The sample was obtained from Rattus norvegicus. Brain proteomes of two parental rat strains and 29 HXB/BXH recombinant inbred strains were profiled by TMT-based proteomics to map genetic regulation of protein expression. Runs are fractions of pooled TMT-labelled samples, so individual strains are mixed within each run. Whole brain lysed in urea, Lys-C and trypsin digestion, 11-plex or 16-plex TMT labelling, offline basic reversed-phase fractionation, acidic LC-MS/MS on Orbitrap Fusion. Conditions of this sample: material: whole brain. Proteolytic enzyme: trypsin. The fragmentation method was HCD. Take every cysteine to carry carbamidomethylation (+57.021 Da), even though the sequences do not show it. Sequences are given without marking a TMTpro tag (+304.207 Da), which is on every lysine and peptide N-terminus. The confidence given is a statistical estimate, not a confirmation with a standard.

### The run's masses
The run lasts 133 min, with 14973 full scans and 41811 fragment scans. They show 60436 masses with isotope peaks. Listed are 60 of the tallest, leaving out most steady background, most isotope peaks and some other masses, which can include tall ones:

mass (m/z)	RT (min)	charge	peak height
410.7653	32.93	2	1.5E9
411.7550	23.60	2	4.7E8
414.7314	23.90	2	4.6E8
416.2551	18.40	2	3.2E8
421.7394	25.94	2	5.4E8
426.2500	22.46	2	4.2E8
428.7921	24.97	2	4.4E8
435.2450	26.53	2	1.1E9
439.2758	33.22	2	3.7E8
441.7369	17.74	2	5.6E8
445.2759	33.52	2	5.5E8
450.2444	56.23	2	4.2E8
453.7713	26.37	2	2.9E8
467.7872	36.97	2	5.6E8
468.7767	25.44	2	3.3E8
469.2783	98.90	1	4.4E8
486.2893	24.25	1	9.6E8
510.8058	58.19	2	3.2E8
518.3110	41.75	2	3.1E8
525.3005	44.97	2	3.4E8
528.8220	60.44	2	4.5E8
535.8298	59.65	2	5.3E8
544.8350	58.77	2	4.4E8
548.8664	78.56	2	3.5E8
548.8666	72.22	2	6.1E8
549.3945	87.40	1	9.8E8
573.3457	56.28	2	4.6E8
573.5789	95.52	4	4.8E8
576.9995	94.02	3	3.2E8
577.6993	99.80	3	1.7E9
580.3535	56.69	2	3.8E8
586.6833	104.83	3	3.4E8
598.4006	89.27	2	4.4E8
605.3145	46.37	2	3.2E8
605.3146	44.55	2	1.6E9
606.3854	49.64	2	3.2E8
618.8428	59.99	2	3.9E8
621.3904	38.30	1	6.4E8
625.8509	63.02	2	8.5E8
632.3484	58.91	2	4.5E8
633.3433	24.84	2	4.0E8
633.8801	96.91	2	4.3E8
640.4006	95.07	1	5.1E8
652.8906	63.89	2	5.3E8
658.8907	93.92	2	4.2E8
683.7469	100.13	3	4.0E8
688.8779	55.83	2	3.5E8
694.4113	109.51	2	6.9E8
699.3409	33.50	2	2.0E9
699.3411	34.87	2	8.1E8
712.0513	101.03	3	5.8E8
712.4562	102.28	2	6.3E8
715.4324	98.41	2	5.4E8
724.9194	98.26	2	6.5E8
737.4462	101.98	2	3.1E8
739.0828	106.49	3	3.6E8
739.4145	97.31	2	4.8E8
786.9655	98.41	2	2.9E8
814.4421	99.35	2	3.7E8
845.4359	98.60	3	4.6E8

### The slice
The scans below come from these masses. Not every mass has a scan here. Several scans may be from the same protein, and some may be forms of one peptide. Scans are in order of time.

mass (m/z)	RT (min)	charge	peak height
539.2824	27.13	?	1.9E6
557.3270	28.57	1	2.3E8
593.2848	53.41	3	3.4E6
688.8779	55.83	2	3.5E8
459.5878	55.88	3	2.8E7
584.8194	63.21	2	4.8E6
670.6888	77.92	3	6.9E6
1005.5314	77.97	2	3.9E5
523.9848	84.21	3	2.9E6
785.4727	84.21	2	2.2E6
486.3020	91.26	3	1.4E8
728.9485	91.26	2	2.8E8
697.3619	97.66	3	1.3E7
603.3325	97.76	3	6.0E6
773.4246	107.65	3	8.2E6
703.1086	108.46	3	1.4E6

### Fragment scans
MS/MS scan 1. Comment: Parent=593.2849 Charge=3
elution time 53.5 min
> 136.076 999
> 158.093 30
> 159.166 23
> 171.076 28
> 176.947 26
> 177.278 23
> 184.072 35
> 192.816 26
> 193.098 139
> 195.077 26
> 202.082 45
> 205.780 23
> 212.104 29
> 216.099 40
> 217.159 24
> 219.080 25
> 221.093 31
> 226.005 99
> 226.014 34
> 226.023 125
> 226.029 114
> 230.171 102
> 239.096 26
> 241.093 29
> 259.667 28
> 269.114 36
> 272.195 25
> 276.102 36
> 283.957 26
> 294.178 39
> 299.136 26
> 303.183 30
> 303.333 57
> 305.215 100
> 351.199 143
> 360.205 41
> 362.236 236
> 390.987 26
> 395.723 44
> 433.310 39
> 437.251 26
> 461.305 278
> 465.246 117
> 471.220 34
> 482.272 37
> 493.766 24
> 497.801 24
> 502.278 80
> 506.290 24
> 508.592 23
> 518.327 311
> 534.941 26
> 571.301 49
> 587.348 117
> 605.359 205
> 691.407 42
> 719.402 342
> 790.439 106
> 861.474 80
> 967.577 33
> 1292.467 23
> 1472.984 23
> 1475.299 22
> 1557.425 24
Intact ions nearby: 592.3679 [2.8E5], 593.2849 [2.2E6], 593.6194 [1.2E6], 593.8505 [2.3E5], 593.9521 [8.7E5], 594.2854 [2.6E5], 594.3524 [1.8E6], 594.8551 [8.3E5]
Interpreted peaks:
269.11  y2 +YS
362.24  b1 +G
461.31  b2 +V
518.33  b3 +G
605.36  b4 +S
719.40  b5 +N
790.44  b6 +A
861.47  b7 +A
587.35  b4-H2O
433.31  a2
691.41  a5
184.07  int(SN-H2O)
193.10  int(GY-CO)
202.08  int(SN)
216.10  int(SQ)
219.08  int(M[Oxidation]A)
221.09  int(GY)
276.10  int(QM[Oxidation])
136.08  imm Y
305.22  tag ion
Hits:
1. GVGSNAATSQM[Oxidation]AGGYS	secure
Protein: Plasmolipin (Pllp, P47987)

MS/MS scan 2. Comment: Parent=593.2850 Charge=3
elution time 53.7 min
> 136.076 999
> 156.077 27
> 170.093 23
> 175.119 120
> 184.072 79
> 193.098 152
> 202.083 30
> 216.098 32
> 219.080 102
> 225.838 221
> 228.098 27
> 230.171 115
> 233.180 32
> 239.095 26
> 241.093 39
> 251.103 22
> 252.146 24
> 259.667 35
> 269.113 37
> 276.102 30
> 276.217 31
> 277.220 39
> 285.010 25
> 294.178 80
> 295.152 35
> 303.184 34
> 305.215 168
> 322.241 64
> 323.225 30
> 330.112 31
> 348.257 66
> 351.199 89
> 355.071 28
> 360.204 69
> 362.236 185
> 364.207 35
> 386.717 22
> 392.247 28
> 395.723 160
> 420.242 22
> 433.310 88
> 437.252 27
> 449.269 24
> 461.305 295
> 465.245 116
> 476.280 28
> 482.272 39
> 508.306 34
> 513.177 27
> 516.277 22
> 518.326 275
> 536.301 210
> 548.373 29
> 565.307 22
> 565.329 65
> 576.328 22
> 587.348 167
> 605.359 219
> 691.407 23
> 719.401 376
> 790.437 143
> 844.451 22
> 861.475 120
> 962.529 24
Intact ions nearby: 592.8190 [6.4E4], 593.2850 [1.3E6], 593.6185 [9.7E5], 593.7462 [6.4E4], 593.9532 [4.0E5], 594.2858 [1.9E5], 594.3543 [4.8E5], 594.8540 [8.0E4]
The same precursor as scan 1 and at about the same time. Shared peaks include that scan's b1, b2, b3, b4, b5, b6, b7 and y2.
Interpreted peaks:
269.11  y2 +YS
362.24  b1 +G
461.31  b2 +V
518.33  b3 +G
605.36  b4 +S
719.40  b5 +N
790.44  b6 +A
861.48  b7 +A
962.53  b8 +T
251.10  y2-H2O
587.35  b4-H2O
844.45  b7-NH3
433.31  a2
691.41  a5
184.07  int(SN-H2O)
202.08  int(SN)
216.10  int(SQ)
219.08  int(M[Oxidation]A)
276.10  int(QM[Oxidation])
136.08  imm Y
305.22  tag ion
Hits:
1. GVGSNAATSQM[Oxidation]AGGYS	secure
Protein: Plasmolipin (Pllp, P47987)

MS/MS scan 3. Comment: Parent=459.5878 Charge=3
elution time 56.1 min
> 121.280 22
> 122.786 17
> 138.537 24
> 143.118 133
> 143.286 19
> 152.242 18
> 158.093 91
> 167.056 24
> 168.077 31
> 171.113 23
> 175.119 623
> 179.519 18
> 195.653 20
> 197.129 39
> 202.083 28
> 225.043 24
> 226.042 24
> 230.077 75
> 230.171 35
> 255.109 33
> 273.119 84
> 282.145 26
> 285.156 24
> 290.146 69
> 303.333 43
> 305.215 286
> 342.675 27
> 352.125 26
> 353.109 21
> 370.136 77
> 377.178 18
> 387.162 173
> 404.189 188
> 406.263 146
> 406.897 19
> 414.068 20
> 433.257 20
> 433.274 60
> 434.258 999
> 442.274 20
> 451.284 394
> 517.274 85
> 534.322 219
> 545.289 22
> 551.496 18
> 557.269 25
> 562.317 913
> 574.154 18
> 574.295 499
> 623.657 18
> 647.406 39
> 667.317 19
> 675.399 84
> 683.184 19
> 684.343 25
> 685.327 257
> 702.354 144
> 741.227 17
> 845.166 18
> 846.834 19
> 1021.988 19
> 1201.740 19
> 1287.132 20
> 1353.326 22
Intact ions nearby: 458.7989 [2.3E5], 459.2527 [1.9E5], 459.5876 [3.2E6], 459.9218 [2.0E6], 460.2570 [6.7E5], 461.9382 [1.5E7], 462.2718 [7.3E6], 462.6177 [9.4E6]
Interpreted peaks:
175.12  y1 +R
290.15  y2 +D
404.19  y3 +N
517.27  y4 +L
574.30  y5 +G
702.35  y6 +Q
434.26  b1 +E
562.32  b2 +Q
675.40  b3 +L
158.09  y1-NH3
273.12  y2-NH3
387.16  y3-NH3
557.27  y5-NH3
684.34  y6-H2O
685.33  y6-NH3
342.68  y6-H2O^2
545.29  b2-NH3
406.26  a1
534.32  a2
647.41  a3
143.12  int(GL-CO)
171.11  int(GL)
202.08  int(ND-CO)
230.08  int(ND)
285.16  int(GLN)
305.22  tag ion
Hits:
1. EQLQGLNDR	secure
Protein: Neurofilament medium polypeptide (Nefm, P12839) (or a close relative)

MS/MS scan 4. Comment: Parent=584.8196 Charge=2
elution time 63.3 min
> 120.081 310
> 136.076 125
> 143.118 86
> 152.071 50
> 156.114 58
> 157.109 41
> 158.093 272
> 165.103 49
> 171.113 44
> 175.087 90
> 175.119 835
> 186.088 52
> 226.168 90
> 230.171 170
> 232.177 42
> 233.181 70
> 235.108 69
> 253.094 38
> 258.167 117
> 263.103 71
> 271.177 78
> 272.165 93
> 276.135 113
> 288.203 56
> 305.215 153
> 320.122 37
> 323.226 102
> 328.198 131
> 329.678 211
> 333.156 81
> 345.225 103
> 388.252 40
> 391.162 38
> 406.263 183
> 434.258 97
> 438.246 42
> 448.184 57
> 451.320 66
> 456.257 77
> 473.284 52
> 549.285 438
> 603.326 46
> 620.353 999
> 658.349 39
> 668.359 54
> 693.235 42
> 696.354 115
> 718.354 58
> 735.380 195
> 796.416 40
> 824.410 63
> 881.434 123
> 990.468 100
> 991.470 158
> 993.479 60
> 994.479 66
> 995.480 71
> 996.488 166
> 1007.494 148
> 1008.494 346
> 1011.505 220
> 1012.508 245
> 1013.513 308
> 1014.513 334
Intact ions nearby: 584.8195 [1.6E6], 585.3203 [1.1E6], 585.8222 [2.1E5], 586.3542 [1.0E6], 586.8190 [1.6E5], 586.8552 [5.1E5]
Interpreted peaks:
175.12  y1 +R
288.20  y2 +L
345.23  y3 +G
473.28  y4 +Q
620.35  y5 +F
735.38  y6 +D
434.26  b1 +E
549.29  b2 +D
696.35  b3 +F
824.41  b4 +Q
881.43  b5 +G
157.11  y1-H2O
158.09  y1-NH3
271.18  y2-NH3
328.20  y3-NH3
456.26  y4-NH3
603.33  y5-NH3
718.35  y6-NH3
406.26  a1
668.36  a3
796.42  a4
143.12  int(GL-CO)
171.11  int(GL)
186.09  int(QG)
235.11  int(DF-CO)
263.10  int(DF)
276.14  int(FQ)
333.16  int(FQG)
391.16  int(DFQ)
448.18  int(DFQG)
120.08  imm F
305.22  tag ion
Hits:
1. EDFQGLR	probable
Protein: Gasdermin domain containing 1 (Predicted), isoform CRA_a (Gsdmd, A6HS22)

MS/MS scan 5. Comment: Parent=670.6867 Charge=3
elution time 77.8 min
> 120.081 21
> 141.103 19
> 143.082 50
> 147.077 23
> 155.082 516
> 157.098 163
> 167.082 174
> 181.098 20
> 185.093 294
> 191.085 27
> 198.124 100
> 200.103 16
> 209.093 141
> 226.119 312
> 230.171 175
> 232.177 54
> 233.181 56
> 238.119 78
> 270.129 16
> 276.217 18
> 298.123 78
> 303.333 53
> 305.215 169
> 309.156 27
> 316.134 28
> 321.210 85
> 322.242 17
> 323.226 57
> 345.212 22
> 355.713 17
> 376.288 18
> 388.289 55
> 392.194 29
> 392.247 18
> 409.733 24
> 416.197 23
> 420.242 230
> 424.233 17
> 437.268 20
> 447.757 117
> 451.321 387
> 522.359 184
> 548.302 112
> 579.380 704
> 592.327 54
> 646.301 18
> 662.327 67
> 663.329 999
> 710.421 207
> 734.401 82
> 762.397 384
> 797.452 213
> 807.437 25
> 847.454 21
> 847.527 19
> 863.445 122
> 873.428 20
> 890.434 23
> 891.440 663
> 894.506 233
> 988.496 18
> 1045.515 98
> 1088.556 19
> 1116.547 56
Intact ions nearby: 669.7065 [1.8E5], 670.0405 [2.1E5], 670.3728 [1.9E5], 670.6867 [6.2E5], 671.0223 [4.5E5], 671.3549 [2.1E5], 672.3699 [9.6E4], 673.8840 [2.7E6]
Interpreted peaks:
451.32  y1 +K
522.36  y2 +A
579.38  y3 +G
710.42  y4 +M
355.71  y4^2
797.45  y5 +S
894.51  y6 +P
447.76  y6^2
420.24  b1 +D
548.30  b2 +Q
663.33  b3 +D
762.40  b4 +V
891.44  b5 +E
988.50  b6 +P
1045.52  b7 +G
1116.55  b8 +A
646.30  b3-NH3
873.43  b5-H2O
392.25  a1
734.40  a4
863.45  a5
1088.56  a8
155.08  int(PG)
157.10  int(PS-CO)
167.08  int(PS-H2O)
185.09  int(PS)
226.12  int(PGA)
298.12  int(PSM-H2O)
316.13  int(PSM)
305.22  tag ion
Hits:
1. DQDVEPGAPSMGAK	secure
Protein: Bifunctional glutamate/proline--tRNA ligase (Eprs1, A0A8I6GJ92)

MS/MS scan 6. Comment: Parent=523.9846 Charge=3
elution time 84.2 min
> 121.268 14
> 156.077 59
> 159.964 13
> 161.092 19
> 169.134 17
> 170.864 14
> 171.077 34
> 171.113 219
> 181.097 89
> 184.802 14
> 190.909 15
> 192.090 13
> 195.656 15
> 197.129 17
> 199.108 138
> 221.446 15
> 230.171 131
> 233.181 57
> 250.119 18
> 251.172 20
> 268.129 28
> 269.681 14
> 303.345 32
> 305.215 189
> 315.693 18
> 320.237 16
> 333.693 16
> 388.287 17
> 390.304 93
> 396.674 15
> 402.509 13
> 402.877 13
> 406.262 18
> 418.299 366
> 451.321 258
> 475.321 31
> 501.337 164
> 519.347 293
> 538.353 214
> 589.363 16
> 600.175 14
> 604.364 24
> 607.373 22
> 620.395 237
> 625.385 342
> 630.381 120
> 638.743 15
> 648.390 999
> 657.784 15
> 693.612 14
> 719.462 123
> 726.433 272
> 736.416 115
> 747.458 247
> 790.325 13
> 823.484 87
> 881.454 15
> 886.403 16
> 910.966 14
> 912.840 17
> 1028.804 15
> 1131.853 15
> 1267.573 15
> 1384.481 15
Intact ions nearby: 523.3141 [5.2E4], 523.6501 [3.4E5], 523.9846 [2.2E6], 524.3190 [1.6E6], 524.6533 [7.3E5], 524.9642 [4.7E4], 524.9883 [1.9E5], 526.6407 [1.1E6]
Interpreted peaks:
451.32  y1 +K
538.35  y2 +S
269.68  y2^2
625.39  y3 +S
726.43  y4 +T
823.48  y5 +P
418.30  b1 +L
519.35  b2 +T
648.39  b3 +E
747.46  b4 +V
607.37  y3-H2O
501.34  b2-H2O
630.38  b3-H2O
390.30  a1
620.40  a3
719.46  a4
169.13  int(VP-CO)
171.11  int(PT-CO)
181.10  int(PT-H2O)
197.13  int(VP)
199.11  int(PT)
305.22  tag ion
Hits:
1. LTEVPTSSK	secure
Protein: Calmin (Clmn, A0A8I5ZQ75)

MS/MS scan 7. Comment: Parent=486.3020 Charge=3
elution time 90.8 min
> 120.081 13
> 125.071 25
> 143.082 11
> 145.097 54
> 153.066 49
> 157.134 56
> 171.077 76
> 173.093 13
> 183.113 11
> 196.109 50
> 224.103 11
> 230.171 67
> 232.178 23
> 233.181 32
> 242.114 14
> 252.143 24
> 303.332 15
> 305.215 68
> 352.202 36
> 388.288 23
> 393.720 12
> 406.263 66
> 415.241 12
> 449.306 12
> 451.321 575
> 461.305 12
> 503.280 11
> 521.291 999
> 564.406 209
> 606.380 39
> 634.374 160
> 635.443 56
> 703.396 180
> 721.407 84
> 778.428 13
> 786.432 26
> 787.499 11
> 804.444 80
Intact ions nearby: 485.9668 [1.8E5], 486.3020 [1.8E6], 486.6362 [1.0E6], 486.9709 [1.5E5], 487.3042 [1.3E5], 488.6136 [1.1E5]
Interpreted peaks:
451.32  y1 +K
564.41  y2 +L
635.44  y3 +A
406.26  b1 +T
521.29  b2 +D
634.37  b3 +I
721.41  b4 +S
503.28  b2-H2O
703.40  b4-H2O
804.44  b5-H2O
606.38  a3
145.10  int(TA-CO)
173.09  int(TA)
305.22  tag ion
Hits:
1. TDISTALK	secure
Protein: Neurofilament medium polypeptide (Nefm, P12839)

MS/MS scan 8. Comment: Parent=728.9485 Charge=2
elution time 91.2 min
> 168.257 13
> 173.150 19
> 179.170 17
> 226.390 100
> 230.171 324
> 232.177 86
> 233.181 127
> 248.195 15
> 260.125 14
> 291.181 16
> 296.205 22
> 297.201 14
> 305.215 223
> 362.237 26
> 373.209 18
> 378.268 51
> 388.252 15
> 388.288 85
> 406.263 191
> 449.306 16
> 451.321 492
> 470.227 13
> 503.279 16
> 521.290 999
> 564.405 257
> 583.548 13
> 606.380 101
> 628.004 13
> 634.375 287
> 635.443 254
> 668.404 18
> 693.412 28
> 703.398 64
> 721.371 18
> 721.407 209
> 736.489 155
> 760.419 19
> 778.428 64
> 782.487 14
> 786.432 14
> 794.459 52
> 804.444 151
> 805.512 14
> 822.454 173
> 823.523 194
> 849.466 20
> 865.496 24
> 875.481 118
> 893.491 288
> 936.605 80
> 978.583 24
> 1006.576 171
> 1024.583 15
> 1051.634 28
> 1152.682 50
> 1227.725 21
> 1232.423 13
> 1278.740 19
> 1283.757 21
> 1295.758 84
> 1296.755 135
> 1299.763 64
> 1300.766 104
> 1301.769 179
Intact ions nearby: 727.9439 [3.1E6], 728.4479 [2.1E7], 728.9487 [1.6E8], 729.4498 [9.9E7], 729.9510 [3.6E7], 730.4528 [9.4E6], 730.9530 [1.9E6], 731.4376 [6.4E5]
Same neutral mass as scan 7, at another charge and at about the same time. Shared peaks include that scan's b1, b2, b3, b4, y1, y2 and y3.
Interpreted peaks:
451.32  y1 +K
564.41  y2 +L
635.44  y3 +A
736.49  y4 +T
823.52  y5 +S
936.61  y6 +I
1051.63  y7 +D
406.26  b1 +T
521.29  b2 +D
634.38  b3 +I
721.41  b4 +S
822.45  b5 +T
893.49  b6 +A
1006.58  b7 +L
805.51  y5-H2O
503.28  b2-H2O
703.40  b4-H2O
804.44  b5-H2O
875.48  b6-H2O
378.27  a1
606.38  a3
693.41  a4
794.46  a5
865.50  a6
978.58  a7
260.13  int(STA)
373.21  int(ISTA)
305.22  tag ion
Hits:
1. TDISTALK	secure
Protein: Neurofilament medium polypeptide (Nefm, P12839)

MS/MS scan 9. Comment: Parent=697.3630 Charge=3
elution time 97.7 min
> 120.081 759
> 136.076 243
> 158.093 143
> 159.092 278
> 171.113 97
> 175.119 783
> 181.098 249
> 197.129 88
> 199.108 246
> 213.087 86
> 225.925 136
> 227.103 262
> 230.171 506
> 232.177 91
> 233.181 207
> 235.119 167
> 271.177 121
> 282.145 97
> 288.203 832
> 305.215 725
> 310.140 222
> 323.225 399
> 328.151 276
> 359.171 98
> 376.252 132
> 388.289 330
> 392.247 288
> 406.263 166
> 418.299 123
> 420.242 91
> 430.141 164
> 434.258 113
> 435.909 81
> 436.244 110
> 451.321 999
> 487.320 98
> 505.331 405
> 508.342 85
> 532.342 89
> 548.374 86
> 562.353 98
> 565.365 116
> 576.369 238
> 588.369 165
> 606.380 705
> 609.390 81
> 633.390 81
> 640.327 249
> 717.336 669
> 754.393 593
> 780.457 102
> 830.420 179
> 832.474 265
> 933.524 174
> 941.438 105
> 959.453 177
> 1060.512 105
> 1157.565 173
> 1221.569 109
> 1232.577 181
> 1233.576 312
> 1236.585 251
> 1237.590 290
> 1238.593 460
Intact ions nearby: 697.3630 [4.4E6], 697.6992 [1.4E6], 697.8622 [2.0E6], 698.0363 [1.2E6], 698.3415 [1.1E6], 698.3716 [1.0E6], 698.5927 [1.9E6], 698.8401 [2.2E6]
Interpreted peaks:
175.12  y1 +R
288.20  y2 +I
717.34  y6
359.17  y6^2
830.42  y7 +I
1060.51  y9 +TE
1157.57  y10 +P
392.25  b1 +S
505.33  b2 +I
606.38  b3 +T
832.47  b5 +PE
933.52  b6 +T
158.09  y1-NH3
271.18  y2-NH3
487.32  b2-H2O
588.37  b3-H2O
310.14  int(TPE-H2O)
328.15  int(TPE)
430.14  int(PCGD)
305.22  tag ion
Hits:
1. SITPETPTEIPCGDIR	secure
Protein: Sodium-dependent serotonin transporter (Slc6a4, P31652)

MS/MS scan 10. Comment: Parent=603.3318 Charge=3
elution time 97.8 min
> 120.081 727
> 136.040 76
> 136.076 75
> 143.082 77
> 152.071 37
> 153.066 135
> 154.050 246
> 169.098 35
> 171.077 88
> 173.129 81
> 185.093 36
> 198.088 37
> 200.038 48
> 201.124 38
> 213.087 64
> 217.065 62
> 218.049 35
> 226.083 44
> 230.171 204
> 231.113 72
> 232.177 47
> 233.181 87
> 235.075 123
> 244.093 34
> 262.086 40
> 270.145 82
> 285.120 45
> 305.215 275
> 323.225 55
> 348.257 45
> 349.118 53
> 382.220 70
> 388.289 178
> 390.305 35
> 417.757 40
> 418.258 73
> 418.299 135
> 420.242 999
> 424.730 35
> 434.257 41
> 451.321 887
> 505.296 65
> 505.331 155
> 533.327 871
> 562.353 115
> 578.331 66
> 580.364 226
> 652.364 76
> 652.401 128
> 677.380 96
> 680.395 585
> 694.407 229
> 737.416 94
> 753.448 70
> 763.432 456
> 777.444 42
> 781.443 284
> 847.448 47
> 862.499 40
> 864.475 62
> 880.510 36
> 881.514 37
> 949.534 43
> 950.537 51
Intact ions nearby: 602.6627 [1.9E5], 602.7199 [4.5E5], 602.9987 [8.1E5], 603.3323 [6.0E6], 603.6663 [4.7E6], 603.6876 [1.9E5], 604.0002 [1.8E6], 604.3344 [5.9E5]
Interpreted peaks:
451.32  y1 +K
580.36  y2 +E
694.41  y3 +N
420.24  b1 +D
533.33  b2 +I
680.40  b3 +F
781.44  b4 +T
880.51  b5 +V
562.35  y2-H2O
677.38  y3-NH3
777.44  y4-CH4SO
864.48  y5-CH4SO
763.43  b4-H2O
862.50  b5-H2O
949.53  b6-H2O
505.33  a2
652.40  a3
753.45  a4
173.13  int(TV-CO)
201.12  int(TV)
217.07  int(SM[Oxidation]-H2O)
226.08  int(NE-H2O)
235.08  int(SM[Oxidation])
244.09  int(NE)
262.09  int(M[Oxidation]N)
349.12  int(SM[Oxidation]N)
120.08  imm F
305.22  tag ion
881.51  b5 M+1
950.54  b6-H2O M+1
Hits:
1. DIFTVSM[Oxidation]NEK	secure
Protein: Sulfotransferase 4A1 (Sult4a1, P63047)

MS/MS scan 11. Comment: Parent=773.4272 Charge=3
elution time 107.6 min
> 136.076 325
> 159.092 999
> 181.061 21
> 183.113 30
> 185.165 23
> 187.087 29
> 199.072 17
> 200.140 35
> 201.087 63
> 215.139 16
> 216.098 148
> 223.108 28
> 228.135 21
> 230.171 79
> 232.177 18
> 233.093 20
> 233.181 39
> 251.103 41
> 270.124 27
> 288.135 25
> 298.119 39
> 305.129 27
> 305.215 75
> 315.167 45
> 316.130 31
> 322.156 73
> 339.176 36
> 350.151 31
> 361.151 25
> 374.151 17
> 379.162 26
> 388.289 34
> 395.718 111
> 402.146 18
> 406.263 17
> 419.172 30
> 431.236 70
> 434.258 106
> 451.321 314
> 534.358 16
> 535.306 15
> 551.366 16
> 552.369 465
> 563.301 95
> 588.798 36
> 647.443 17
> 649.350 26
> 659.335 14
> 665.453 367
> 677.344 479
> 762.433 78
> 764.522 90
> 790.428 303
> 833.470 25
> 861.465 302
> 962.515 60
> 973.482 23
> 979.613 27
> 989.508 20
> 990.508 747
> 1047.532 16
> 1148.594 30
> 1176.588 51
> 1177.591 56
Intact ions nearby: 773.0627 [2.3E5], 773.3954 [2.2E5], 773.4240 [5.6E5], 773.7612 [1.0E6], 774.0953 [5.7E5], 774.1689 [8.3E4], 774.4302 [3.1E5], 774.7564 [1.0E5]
Interpreted peaks:
451.32  y1 +K
552.37  y2 +T
665.45  y3 +I
764.52  y4 +V
979.61  y6 +SQ
434.26  b1 +E
563.30  b2 +E
677.34  b3 +N
790.43  b4 +L
861.47  b5 +A
990.51  b6 +E
1176.59  b7 +W
534.36  y2-H2O
647.44  y3-H2O
659.34  b3-H2O
973.48  b6-NH3
406.26  a1
535.31  a2
649.35  a3
762.43  a4
833.47  a5
962.52  a6
1148.59  a7
200.14  int(NL-CO)
201.09  int(AE)
215.14  int(IT)
216.10  int(SQ)
223.11  int(YS-CO)
228.14  int(NL)
233.09  int(YS-H2O)
251.10  int(YS)
288.14  int(EW-CO)
298.12  int(EW-H2O)
315.17  int(SQV)
316.13  int(EW)
322.16  int(WY-CO)
350.15  int(WY)
361.15  int(YSQ-H2O)
379.16  int(YSQ)
136.08  imm Y
159.09  imm W
305.22  tag ion
1177.59  b7 M+1
Hits:
1. EENLAEWYSQVITK	secure
Protein: Bifunctional glutamate/proline--tRNA ligase (Eprs1, A0A8I6GJ92)

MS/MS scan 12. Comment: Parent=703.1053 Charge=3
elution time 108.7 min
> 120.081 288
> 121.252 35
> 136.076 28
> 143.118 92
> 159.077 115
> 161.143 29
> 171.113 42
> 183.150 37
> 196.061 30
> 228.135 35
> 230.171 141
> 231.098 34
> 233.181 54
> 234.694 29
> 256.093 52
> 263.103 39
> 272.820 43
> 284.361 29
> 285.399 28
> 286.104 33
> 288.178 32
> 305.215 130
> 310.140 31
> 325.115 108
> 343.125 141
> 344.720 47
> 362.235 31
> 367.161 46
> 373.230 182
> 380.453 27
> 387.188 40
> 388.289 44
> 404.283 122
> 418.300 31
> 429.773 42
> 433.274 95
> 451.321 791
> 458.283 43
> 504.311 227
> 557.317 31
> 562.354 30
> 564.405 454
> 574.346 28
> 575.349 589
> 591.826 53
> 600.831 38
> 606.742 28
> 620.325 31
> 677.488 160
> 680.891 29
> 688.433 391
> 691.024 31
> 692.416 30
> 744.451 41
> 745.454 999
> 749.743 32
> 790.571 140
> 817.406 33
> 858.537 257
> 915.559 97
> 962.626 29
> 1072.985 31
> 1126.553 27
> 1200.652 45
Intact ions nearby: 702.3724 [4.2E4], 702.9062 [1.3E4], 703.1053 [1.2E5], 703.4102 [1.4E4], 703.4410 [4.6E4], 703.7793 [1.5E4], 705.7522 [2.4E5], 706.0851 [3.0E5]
Interpreted peaks:
451.32  y1 +K
564.41  y2 +I
677.49  y3 +L
790.57  y4 +I
362.24  b1 +G
433.27  b2 +A
504.31  b3 +A
575.35  b4 +A
688.43  b5 +L
745.45  b6 +G
858.54  b7 +I
915.56  b8 +G
1200.65  b11-H2O
143.12  int(LG-CO)
159.08  int(GT)
171.11  int(LG)
228.14  int(GIG)
387.19  int(IGTD)
305.22  tag ion
Hits:
1. GAAALGIGTDSVILIK	secure
Protein: Glutamate decarboxylase 2 (Gad2, Q05683)

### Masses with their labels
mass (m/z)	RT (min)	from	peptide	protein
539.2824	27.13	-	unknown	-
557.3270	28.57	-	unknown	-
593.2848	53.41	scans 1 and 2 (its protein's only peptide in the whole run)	GVGSNAATSQM[Oxidation]AGGYS	Pllp (rests on one peptide)
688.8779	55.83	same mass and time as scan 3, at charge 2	EQLQGLNDR	Nefm (or a close relative)
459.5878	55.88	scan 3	EQLQGLNDR	Nefm (or a close relative)
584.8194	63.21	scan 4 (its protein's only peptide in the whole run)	EDFQGLR	Gsdmd (rests on one peptide)
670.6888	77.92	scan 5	DQDVEPGAPSMGAK	Eprs1
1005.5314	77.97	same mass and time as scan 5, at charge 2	DQDVEPGAPSMGAK	Eprs1
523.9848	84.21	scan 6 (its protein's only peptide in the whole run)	LTEVPTSSK	Clmn (rests on one peptide)
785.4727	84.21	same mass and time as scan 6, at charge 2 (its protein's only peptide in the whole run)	LTEVPTSSK	Clmn (rests on one peptide)
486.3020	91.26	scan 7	TDISTALK	Nefm
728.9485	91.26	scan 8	TDISTALK	Nefm
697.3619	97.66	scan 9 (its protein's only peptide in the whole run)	SITPETPTEIPCGDIR	Slc6a4 (rests on one peptide)
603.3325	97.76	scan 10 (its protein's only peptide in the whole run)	DIFTVSM[Oxidation]NEK	Sult4a1 (rests on one peptide)
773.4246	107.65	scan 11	EENLAEWYSQVITK	Eprs1
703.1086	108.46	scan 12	GAAALGIGTDSVILIK	Gad2

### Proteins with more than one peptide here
- Scans 3, 7 and 8: 2 peptides of Neurofilament medium polypeptide (Nefm, P12839). These scans cover residues 102-110 and 263-270 of its 846 residues. 1 of the peptides could also come from a close relative.
- Scans 5 and 11: 2 peptides of Bifunctional glutamate/proline--tRNA ligase (Eprs1, A0A8I6GJ92). These scans cover residues 1028-1041 and 1471-1484 of its 1519 residues.